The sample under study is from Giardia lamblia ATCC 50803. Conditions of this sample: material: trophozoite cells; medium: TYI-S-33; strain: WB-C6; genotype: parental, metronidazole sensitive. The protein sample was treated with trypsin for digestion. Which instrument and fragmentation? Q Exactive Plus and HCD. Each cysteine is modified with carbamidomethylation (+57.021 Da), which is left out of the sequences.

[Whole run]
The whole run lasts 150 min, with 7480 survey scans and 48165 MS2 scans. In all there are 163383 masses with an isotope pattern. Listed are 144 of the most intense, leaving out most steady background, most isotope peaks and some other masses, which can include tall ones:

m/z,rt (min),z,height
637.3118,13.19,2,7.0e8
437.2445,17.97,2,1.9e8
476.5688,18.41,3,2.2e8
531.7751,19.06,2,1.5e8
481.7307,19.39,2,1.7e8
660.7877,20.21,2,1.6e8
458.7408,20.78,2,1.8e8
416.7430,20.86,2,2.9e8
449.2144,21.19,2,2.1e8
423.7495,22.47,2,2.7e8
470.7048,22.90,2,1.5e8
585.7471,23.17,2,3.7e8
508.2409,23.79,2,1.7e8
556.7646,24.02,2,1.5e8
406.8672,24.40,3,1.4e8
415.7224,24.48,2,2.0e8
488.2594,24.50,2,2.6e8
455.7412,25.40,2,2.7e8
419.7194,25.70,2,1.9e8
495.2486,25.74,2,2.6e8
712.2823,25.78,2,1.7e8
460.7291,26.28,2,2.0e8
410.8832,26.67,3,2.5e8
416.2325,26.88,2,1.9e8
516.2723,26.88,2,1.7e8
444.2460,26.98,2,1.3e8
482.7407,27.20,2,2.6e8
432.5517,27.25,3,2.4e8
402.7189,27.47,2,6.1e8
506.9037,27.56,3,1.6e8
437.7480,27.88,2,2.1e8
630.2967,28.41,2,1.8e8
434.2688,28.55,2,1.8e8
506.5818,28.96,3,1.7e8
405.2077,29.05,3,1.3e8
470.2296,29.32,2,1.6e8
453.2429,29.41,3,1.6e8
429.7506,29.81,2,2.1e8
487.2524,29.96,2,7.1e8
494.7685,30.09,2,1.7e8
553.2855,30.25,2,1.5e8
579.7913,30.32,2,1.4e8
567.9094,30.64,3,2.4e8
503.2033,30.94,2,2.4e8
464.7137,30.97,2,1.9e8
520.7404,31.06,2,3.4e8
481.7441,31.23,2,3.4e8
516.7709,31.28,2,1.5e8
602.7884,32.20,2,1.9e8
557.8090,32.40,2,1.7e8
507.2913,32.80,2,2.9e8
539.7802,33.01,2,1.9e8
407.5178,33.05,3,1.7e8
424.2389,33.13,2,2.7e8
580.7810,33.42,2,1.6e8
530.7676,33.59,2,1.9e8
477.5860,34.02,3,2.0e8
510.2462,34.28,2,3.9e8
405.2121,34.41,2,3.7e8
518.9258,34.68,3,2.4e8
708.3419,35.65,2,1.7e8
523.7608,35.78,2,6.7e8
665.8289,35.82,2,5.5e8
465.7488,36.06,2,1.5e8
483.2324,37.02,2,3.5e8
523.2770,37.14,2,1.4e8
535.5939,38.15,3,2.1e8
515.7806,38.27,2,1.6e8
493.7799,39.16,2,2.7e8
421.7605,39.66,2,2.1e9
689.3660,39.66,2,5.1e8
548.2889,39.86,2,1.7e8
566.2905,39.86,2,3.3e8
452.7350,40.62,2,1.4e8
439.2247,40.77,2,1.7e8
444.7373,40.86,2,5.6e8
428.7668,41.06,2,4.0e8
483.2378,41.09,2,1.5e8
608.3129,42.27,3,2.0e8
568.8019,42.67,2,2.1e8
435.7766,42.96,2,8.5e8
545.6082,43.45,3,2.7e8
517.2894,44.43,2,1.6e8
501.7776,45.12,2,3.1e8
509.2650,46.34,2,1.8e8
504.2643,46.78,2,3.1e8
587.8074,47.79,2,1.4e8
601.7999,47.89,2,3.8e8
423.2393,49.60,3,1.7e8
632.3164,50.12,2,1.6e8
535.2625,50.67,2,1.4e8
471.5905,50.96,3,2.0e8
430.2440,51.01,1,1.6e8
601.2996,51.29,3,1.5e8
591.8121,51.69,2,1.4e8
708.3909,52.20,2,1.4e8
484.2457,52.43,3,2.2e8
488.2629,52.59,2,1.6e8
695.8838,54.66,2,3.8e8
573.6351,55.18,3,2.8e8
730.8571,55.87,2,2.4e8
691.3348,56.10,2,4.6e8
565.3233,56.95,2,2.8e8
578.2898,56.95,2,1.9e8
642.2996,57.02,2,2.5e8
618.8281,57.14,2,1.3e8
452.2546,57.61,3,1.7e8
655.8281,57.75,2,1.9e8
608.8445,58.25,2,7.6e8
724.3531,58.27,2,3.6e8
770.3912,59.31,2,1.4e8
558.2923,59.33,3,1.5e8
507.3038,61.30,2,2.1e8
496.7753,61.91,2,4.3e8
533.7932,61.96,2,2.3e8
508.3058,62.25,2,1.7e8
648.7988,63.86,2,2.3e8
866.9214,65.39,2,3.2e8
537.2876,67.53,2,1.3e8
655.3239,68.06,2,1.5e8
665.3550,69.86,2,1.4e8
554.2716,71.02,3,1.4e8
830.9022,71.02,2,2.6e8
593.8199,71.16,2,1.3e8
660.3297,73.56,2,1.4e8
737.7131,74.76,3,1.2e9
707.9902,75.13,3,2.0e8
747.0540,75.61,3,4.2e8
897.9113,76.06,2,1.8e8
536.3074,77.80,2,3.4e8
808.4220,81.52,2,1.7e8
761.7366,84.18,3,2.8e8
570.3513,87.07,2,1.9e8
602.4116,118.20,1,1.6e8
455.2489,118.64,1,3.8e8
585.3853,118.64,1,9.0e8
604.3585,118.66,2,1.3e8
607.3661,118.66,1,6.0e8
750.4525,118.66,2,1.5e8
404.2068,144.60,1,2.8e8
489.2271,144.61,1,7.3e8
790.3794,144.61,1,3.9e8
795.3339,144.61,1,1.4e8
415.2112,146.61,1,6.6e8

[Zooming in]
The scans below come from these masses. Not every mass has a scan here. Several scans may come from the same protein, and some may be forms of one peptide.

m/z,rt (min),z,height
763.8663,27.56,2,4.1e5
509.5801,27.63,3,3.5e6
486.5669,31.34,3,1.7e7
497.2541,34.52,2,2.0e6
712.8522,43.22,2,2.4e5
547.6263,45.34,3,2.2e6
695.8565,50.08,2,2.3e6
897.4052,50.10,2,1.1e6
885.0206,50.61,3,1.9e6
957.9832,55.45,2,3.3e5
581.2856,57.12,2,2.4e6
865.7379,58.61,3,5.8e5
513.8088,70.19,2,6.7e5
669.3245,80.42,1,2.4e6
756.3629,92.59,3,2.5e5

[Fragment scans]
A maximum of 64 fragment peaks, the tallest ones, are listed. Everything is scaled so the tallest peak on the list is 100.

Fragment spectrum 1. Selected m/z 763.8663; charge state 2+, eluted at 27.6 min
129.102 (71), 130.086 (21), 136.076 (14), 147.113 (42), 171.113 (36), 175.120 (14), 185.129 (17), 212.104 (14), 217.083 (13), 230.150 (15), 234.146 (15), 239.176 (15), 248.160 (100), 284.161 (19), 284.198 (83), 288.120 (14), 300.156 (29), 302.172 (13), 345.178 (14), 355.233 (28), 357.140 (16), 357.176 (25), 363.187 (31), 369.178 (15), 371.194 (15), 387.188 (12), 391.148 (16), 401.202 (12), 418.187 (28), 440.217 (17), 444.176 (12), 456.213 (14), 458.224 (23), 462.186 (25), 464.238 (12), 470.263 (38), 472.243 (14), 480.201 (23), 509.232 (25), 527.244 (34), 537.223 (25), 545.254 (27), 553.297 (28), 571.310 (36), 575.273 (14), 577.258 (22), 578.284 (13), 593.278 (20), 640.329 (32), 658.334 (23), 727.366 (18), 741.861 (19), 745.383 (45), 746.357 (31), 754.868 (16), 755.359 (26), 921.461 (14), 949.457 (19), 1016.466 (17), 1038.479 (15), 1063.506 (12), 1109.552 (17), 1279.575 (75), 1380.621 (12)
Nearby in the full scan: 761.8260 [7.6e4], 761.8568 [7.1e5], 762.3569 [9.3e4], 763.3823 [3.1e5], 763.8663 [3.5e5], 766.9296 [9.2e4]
Ion assignments: 147.113 y1; 248.160 y2; 363.187 y3; 464.238 y4; 578.284 y5; 1109.552 y10; 418.187 b3; 949.457 b8; 1063.506 b9; 1279.575 b11; 1380.621 b12; 129.102 y1-H2O; 130.086 y1-NH3; 230.150 y2-H2O; 345.178 y3-H2O; 921.461 a8; 754.868 p-H2O²⁺; 755.359 p-NH3²⁺; 136.076 Y immonium
Match: TCRPGYTINTDTK
ID confidence: uncertain, 50%
Other possibilities: TCRPGYTLNTDTK [uncertain, 50%]
These differ only by I and L, which have the same mass.
Protein: VSP with INR (GL50803_00103142, A0A644F8T1)

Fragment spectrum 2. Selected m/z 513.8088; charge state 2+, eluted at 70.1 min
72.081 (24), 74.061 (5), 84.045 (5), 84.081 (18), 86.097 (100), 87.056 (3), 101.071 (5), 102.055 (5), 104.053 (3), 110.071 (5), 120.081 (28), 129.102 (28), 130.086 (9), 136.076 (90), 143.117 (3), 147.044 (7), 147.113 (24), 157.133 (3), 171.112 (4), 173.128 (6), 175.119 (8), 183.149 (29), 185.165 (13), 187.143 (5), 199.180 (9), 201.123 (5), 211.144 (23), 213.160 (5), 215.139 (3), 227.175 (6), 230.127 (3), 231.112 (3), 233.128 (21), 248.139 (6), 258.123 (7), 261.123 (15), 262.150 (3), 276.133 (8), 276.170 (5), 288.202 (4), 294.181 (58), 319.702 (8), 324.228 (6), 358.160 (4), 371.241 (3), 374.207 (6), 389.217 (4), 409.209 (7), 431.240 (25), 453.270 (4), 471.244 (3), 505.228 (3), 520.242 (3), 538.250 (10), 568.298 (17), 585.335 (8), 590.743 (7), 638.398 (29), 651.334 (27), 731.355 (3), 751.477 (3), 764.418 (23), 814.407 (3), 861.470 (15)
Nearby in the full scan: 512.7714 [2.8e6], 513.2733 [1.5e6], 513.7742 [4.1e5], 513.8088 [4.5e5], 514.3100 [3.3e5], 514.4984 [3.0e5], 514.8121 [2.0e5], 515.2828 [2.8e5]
Ion assignments: 175.119 y1; 371.241 y3; 638.398 y6; 319.702 y6²⁺; 751.477 y7; 276.133 b2; 389.217 b3; 258.123 b2-H2O; 101.071 a1; 248.139 a2; 72.081 V immonium; 84.045 Q-NH3 immonium; 86.097 L/I immonium; 120.081 F immonium
Match: QFIPGLPVR
ID confidence: outside chance, 25%
Other possibilities: another sequence or form [favoured, 75%]
Protein: Kinesin-6 (GL50803_00102455, A8B4I9), if the peptide is right

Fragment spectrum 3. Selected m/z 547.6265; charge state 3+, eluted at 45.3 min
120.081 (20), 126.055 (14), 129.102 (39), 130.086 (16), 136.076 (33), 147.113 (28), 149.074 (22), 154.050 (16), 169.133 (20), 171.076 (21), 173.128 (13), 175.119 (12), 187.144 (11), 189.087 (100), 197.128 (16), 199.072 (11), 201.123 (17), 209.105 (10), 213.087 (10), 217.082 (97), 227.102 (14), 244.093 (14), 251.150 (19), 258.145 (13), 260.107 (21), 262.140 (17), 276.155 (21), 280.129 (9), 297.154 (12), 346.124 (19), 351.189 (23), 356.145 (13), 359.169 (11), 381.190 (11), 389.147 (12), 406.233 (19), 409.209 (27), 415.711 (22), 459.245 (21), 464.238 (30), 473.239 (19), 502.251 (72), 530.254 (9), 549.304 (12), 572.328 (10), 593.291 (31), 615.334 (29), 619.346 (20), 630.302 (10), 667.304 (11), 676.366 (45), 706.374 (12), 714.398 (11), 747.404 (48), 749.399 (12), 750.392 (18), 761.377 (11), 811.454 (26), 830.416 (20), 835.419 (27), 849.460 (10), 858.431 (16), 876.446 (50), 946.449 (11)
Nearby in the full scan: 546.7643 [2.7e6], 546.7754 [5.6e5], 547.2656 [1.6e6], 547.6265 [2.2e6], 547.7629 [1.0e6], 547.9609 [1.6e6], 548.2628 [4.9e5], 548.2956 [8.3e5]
Ion assignments: 147.113 y1; 276.155 y2; 502.251 y4; 615.334 y5; 714.398 y6; 811.454 y7; 406.233 y7²⁺; 251.150 b2; 459.245 b4; 572.328 b5; 351.189 b6²⁺; 830.416 b7; 415.711 b7²⁺; 464.238 b8²⁺; 129.102 y1-H2O; 130.086 y1-NH3; 258.145 y2-H2O; 356.145 internal EEP
Match: LHAHLEEPVLPEEK
ID confidence: secure, 99%
Protein: Uncharacterized protein (GL50803_0094542, A8BP01)
Apparently also in the isolation window: SEEAGPLFDK, 2+, precursor 546.76. Ions: 217.082 b2; 262.140 y2; 346.124 b3; 409.209 y3; 619.346 y5; 676.366 y6; 747.404 y7; 876.446 y8

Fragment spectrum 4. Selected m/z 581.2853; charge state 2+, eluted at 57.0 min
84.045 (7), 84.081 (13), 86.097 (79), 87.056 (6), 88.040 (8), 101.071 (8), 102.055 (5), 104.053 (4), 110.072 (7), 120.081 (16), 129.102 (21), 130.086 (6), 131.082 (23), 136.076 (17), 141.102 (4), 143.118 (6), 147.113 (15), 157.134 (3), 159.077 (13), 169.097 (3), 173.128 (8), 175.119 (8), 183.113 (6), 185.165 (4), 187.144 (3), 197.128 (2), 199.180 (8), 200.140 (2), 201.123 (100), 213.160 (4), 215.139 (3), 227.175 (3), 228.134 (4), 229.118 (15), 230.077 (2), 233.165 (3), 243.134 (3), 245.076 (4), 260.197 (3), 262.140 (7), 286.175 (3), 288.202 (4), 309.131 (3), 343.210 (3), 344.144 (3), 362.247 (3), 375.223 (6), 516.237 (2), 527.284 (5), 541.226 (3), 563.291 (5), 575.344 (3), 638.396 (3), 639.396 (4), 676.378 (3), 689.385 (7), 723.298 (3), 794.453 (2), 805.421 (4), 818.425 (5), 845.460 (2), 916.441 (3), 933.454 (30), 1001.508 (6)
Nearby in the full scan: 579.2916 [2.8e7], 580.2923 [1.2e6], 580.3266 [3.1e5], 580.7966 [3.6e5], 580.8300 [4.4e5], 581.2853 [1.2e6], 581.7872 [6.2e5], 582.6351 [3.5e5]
Ion assignments: 147.113 y1; 262.140 y2; 375.223 y3; 575.344 y5; 689.385 y6; 818.425 y7; 933.454 y8; 229.118 b2; 344.144 b3; 129.102 y1-H2O; 130.086 y1-NH3; 88.040 a1; 201.123 a2; 199.180 internal LL-CO; 227.175 internal LL; 245.076 internal DE; 84.045 E-H2O immonium; 84.081 K-NH3 immonium; 86.097 L/I immonium; 87.056 N immonium; 102.055 E immonium
Match: DIDENSLLDK
ID confidence: secure, 99%
Protein: Kinesin-6 (GL50803_00102455, A8B4I9)

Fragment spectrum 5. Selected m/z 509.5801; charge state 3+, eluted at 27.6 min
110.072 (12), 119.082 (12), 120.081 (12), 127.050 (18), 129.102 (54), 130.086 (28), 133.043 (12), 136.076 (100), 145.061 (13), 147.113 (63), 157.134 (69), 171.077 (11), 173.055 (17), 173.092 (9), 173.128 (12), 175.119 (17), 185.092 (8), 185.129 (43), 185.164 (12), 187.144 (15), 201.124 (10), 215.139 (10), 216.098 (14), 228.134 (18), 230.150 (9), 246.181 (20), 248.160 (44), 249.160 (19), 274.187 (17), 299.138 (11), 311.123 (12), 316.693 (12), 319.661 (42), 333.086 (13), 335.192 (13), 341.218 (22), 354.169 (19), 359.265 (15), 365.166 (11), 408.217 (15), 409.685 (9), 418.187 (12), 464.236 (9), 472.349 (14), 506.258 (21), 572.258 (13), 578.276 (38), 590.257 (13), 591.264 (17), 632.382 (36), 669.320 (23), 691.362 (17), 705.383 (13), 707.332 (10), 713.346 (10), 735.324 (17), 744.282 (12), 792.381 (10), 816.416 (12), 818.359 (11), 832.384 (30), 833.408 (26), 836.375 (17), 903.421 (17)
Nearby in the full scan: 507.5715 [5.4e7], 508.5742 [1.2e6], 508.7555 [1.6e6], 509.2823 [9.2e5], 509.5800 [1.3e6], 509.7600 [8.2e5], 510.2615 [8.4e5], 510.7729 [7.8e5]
Ion assignments: 147.113 y1; 248.160 y2; 464.236 y4; 578.276 y5; 691.362 y6; 713.346 y12²⁺; 418.187 b3; 572.258 b5; 735.324 b6; 836.375 b7; 129.102 y1-H2O; 130.086 y1-NH3; 230.150 y2-H2O; 173.092 y3-H2O²⁺; 818.359 b7-H2O; 409.685 b7-H2O²⁺; 707.332 a6; 133.043 C(cam) immonium; 136.076 Y immonium
Match: TCRPGYTINTDTK
ID confidence: uncertain, 50%
Other possibilities: TCRPGYTLNTDTK [uncertain, 50%]
These differ only by I and L, which have the same mass.
Protein: VSP with INR (GL50803_00103142, A0A644F8T1)

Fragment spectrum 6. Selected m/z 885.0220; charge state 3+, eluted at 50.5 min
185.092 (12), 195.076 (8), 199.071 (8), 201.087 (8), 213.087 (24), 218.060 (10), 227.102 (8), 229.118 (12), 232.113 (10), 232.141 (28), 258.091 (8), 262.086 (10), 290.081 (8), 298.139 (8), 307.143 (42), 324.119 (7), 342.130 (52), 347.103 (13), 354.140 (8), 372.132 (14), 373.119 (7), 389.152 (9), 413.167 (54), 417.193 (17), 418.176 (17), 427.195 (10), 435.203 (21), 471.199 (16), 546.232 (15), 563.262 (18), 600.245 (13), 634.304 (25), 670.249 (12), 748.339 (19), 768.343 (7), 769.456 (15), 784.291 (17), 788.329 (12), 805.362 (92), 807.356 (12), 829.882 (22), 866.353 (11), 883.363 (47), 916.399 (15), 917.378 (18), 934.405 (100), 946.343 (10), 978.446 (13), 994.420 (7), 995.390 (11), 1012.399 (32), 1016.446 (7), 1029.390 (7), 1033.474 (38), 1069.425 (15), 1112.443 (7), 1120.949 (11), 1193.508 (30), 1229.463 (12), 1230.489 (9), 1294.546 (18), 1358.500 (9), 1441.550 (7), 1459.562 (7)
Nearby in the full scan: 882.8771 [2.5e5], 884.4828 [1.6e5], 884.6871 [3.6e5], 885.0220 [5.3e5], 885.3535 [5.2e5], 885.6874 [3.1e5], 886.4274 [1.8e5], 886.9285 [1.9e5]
Ion assignments: 307.143 y2; 435.203 y3; 563.262 y4; 634.304 y5; 748.339 y6; 805.362 y7; 934.405 y8; 1033.474 y9; 1193.508 y10; 1294.546 y11; 213.087 b2; 342.130 b3; 413.167 b4; 670.249 b6; 784.291 b7; 883.363 b8; 1012.399 b9; 1069.425 b10; 1229.463 b11; 1358.500 b12; 417.193 y3-H2O; 418.176 y3-NH3; 546.232 y4-NH3; 788.329 y7-NH3; 916.399 y8-H2O; 917.378 y8-NH3; 1016.446 y9-NH3; 195.076 b2-H2O; 324.119 b3-H2O; 1441.550 b13-H2O; 185.092 a2; 201.087 internal EA; 218.060 internal GC; 227.102 internal PE; 229.118 internal VE; 258.091 internal PC; 262.086 internal TC; 290.081 internal CE; 298.139 internal PEA; 347.103 internal EGC; 372.132 internal PCN; 389.152 internal CVE; 471.199 internal PCNV; 600.245 internal PCNVE
Match: DPEAPCNVEGCETCVEGNAQQCK isolated at M+1
ID confidence: secure, 99%
Protein: VSP with INR (GL50803_00103142, A0A644F8T1)

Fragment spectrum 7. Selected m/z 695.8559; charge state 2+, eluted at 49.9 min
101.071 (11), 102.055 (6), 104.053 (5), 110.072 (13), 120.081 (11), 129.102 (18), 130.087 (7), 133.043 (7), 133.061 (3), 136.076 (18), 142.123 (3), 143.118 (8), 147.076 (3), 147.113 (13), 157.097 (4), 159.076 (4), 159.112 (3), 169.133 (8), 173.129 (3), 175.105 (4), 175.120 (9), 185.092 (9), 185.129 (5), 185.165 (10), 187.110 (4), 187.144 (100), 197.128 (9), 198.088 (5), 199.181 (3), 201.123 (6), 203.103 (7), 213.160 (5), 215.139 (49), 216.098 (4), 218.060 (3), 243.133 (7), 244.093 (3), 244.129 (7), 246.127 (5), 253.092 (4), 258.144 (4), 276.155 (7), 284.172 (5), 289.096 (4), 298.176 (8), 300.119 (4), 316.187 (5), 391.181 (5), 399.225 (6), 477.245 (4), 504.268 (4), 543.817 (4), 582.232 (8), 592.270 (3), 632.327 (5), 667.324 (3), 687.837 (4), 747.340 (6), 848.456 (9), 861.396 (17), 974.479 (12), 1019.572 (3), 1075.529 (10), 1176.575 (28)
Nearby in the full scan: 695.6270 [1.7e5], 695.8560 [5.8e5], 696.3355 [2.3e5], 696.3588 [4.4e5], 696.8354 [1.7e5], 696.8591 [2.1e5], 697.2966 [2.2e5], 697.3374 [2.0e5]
Ion assignments: 147.113 y1; 276.155 y2; 391.181 y3; 504.268 y4; 632.327 y5; 861.396 y7; 974.479 y8; 1075.529 y9; 1176.575 y10; 215.139 b2; 316.187 b3; 129.102 y1-H2O; 130.087 y1-NH3; 258.144 y2-H2O; 197.128 b2-H2O; 298.176 b3-H2O; 399.225 b4-H2O; 187.144 a2; 185.092 internal TT-H2O; 203.103 internal TT; 216.098 internal DQ-CO; 244.093 internal DQ; 101.071 Q immonium; 102.055 E immonium
Match: TITTLNDQLDEK
ID confidence: secure, 99%
Protein: Kinesin-6 (GL50803_00102455, A8B4I9)

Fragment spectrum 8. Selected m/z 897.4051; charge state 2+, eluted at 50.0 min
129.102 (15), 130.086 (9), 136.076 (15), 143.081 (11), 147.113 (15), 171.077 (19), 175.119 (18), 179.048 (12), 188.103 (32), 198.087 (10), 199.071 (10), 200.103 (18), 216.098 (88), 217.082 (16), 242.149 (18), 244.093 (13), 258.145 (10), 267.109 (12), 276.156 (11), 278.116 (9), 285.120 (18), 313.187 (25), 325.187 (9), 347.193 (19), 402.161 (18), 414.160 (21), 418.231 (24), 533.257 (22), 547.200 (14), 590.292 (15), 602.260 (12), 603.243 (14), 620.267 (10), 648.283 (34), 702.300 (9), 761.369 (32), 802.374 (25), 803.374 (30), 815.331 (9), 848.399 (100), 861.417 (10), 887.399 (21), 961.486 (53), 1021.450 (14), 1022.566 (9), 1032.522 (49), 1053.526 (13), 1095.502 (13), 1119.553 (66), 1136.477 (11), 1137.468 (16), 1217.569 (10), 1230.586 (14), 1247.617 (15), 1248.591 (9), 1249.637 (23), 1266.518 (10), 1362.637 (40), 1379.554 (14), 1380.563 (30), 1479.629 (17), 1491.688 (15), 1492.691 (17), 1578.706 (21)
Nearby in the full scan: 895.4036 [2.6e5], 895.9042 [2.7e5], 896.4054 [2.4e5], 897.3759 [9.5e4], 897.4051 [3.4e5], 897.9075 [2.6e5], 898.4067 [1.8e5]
Ion assignments: 147.113 y1; 276.156 y2; 347.193 y3; 418.231 y4; 533.257 y5; 648.283 y6; 761.369 y7; 848.399 y8; 961.486 y9; 1032.522 y10; 1119.553 y11; 1247.617 y12; 1362.637 y13; 1491.688 y14; 1578.706 y15; 216.098 b2; 547.200 b5; 129.102 y1-H2O; 130.086 y1-NH3; 258.145 y2-H2O; 1230.586 y12-NH3; 198.087 b2-H2O; 199.071 b2-NH3; 285.120 b3-H2O; 414.160 b4-H2O; 188.103 a2; 143.081 internal AA; 217.082 internal SE; 244.093 internal DQ; 402.161 internal DQSA; 1492.691 y14+i
Match: NTSEDQSALSLDDAAEK
ID confidence: secure, 99%
Protein: Coatomer gamma subunit (GL50803_005603, A8BVR5)

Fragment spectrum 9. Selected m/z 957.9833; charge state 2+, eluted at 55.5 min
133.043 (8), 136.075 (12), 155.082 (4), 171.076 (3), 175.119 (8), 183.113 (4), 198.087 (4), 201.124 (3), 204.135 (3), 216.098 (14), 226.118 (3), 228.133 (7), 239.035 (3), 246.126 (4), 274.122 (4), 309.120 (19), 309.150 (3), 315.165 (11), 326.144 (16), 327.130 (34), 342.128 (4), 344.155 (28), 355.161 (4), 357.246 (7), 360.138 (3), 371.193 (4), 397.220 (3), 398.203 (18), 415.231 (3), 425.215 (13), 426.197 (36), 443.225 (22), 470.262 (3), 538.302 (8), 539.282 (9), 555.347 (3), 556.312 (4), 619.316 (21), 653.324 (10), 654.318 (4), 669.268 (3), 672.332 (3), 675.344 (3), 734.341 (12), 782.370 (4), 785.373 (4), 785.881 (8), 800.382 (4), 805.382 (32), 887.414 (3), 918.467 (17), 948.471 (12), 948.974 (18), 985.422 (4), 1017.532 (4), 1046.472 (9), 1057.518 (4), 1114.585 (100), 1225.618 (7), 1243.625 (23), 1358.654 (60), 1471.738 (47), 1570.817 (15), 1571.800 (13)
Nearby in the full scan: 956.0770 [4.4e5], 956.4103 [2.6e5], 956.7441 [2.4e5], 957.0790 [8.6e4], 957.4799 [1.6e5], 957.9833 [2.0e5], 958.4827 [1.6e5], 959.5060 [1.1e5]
Ion assignments: 175.119 y1; 619.316 y5; 734.341 y6; 805.382 y7; 918.467 y8; 1017.532 y9; 1114.585 y10; 1243.625 y11; 1358.654 y12; 1471.738 y13; 1570.817 y14; 216.098 b2; 344.155 b3; 443.225 b4; 556.312 b5; 800.382 b7; 1225.618 y11-H2O; 198.087 b2-H2O; 326.144 b3-H2O; 327.130 b3-NH3; 425.215 b4-H2O; 426.197 b4-NH3; 538.302 b5-H2O; 539.282 b5-NH3; 653.324 b6-H2O; 654.318 b6-NH3; 782.370 b7-H2O; 415.231 a4; 948.471 p-H2O²⁺; 948.974 p-NH3²⁺; 228.133 internal QV; 315.165 internal SQV; 342.128 internal DEP
Match: QSQVIDEPVIADNTQTR isolated at M+1
ID confidence: secure, 99%
Protein: Kinesin-6 (GL50803_00102455, A8B4I9)

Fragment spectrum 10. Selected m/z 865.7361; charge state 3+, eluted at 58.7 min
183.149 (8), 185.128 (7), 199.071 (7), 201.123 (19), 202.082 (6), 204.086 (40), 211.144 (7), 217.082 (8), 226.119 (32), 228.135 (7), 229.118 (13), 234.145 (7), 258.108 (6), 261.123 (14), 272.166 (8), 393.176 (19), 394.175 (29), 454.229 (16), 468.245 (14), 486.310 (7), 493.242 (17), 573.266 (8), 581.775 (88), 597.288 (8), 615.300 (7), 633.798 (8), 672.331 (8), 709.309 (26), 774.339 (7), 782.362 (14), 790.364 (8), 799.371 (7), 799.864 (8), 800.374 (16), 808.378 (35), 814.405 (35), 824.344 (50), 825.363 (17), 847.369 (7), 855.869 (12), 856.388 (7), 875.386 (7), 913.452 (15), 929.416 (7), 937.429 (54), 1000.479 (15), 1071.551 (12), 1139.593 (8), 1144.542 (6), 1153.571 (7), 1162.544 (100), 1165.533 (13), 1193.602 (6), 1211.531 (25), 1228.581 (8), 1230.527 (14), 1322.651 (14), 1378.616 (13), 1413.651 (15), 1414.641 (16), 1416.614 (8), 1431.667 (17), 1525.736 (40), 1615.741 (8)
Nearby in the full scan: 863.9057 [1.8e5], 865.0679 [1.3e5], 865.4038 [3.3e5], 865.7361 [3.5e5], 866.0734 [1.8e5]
Ion assignments: 234.145 y2; 394.175 y3; 493.242 y4; 709.309 y6; 824.344 y7; 937.429 y8; 1162.544 y10; 581.775 y10²⁺; 1378.616 y12; 615.300 b5; 672.331 b6; 800.374 b7; 913.452 b8; 1431.667 b13; 1144.542 y10-H2O; 573.266 y10-NH3²⁺; 468.245 b4-H2O; 597.288 b5-H2O; 782.362 b7-H2O; 1413.651 b13-H2O; 1414.641 b13-NH3; 217.082 a2; 201.123 internal LD-CO; 202.082 internal NS; 226.119 internal PQ; 228.135 internal LN; 229.118 internal LD; 454.229 internal PQLD
Match: EDKLEGQLNSTSEPQLDSEVCSK isolated at M+2
ID confidence: secure, 99%
Protein: Uncharacterized protein (GL50803_0094542, A8BP01)

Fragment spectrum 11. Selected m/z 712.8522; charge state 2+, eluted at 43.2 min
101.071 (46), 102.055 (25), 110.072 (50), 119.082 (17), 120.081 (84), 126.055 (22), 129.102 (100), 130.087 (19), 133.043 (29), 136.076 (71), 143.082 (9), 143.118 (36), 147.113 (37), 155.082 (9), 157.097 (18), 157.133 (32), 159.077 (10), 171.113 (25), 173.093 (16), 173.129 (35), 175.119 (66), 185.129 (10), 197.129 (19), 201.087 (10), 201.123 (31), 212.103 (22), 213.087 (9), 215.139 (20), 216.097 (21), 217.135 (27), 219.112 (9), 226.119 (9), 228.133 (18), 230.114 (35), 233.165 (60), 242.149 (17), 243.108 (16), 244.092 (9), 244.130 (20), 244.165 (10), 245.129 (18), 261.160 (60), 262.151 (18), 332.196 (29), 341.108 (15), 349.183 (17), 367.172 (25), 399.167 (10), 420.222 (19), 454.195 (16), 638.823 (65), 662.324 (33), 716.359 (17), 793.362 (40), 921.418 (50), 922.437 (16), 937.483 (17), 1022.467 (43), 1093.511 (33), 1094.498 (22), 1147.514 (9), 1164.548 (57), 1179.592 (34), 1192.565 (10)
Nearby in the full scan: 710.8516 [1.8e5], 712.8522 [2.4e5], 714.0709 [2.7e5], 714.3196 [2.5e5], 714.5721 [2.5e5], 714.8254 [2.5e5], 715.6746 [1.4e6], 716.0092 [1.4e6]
Ion assignments: 175.119 y1; 262.151 y2; 349.183 y3; 420.222 y4; 662.324 y6; 793.362 y7; 921.418 y8; 1022.467 y9; 1093.511 y10; 1164.548 y11; 261.160 b2; 332.196 b3; 245.129 y2-NH3; 1147.514 y11-NH3; 233.165 a2; 226.119 internal AAT-H2O; 244.130 internal AAT; 101.071 Q immonium; 120.081 F immonium
Match: IFAATQMNQASSR
ID confidence: secure, 99%
Protein: Kinesin-6 (GL50803_00102455, A8B4I9)

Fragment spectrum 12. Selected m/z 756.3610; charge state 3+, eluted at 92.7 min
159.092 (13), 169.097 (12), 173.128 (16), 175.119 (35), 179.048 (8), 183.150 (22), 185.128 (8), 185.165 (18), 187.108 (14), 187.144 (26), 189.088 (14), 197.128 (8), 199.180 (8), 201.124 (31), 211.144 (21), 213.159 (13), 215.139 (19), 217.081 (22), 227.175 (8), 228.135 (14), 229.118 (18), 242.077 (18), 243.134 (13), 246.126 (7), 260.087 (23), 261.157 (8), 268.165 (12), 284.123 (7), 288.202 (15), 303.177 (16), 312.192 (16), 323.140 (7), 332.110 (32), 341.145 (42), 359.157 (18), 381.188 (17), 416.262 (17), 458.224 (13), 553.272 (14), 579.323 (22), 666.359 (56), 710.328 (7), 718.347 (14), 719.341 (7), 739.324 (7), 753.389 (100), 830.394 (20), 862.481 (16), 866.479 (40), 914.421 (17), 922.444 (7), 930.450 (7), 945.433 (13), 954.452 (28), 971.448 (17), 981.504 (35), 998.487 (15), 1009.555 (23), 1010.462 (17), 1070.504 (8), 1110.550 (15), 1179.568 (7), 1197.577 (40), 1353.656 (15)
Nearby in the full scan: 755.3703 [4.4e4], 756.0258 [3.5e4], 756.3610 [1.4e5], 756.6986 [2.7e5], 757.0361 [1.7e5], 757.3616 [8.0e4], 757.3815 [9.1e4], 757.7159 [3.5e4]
Ion assignments: 175.119 y1; 303.177 y2; 416.262 y3; 579.323 y4; 666.359 y5; 753.389 y6; 866.479 y7; 981.504 y8; 1110.550 y9; 1197.577 y10; 1353.656 y12; 260.087 b3; 359.157 b4; 458.224 b5; 914.421 b9; 971.448 b10; 1070.504 b11; 1179.568 y10-H2O; 242.077 b3-H2O; 341.145 b4-H2O; 169.097 internal SV-H2O; 173.128 internal LS-CO; 187.108 internal SV; 189.088 internal SE-CO; 201.124 internal LS; 217.081 internal SE; 228.135 internal NL; 229.118 internal DL; 332.110 internal SED
Match: DGSVVDNNLGVSEDLSSYIQR
ID confidence: secure, 99%
Protein: Kinesin-6 (GL50803_00102455, A8B4I9)

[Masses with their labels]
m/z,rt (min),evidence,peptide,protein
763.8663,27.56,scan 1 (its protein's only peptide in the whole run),TCRPGYTINTDTK (I or L uncertain),VSP with INR (A0A644F8T1) (rests on one peptide)
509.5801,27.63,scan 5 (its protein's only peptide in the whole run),TCRPGYTINTDTK (I or L uncertain),VSP with INR (A0A644F8T1) (rests on one peptide)
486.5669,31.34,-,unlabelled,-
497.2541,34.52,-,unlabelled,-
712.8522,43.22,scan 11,IFAATQMNQASSR,Kinesin-6 (A8B4I9)
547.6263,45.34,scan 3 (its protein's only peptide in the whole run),LHAHLEEPVLPEEK,Uncharacterized protein (A8BP01) (rests on one peptide)
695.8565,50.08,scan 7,TITTLNDQLDEK,Kinesin-6 (A8B4I9)
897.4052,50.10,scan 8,NTSEDQSALSLDDAAEK,Coatomer gamma subunit (A8BVR5)
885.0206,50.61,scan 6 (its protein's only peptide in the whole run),DPEAPCNVEGCETCVEGNAQQCK isolated at M+1,VSP with INR (A0A644F8T1) (rests on one peptide)
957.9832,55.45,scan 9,QSQVIDEPVIADNTQTR isolated at M+1,Kinesin-6 (A8B4I9)
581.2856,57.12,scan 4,DIDENSLLDK,Kinesin-6 (A8B4I9)
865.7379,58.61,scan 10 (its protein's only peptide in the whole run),EDKLEGQLNSTSEPQLDSEVCSK isolated at M+2,Uncharacterized protein (A8BP01) (rests on one peptide)
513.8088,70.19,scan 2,QFIPGLPVR (only a guess),"Kinesin-6 (A8B4I9), if the peptide is right"
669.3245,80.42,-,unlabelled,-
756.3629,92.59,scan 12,DGSVVDNNLGVSEDLSSYIQR,Kinesin-6 (A8B4I9)

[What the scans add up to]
- Scans 1, 5 and 6: 2 peptides of VSP with INR (GL50803_00103142, A0A644F8T1). These scans cover residues 38-73 of its 1474 residues.
- Scans 3 and 10: 2 peptides of Uncharacterized protein (GL50803_0094542, A8BP01). These scans cover residues 913-926 and 960-982 of its 1471 residues.
- Scans 4, 7, 9, 11 and 12: 5 peptides of Kinesin-6 (GL50803_00102455, A8B4I9). These scans cover residues 58-74, 243-255, 518-529, 772-792 and 909-918 of its 1194 residues. Scan 2 may belong here too.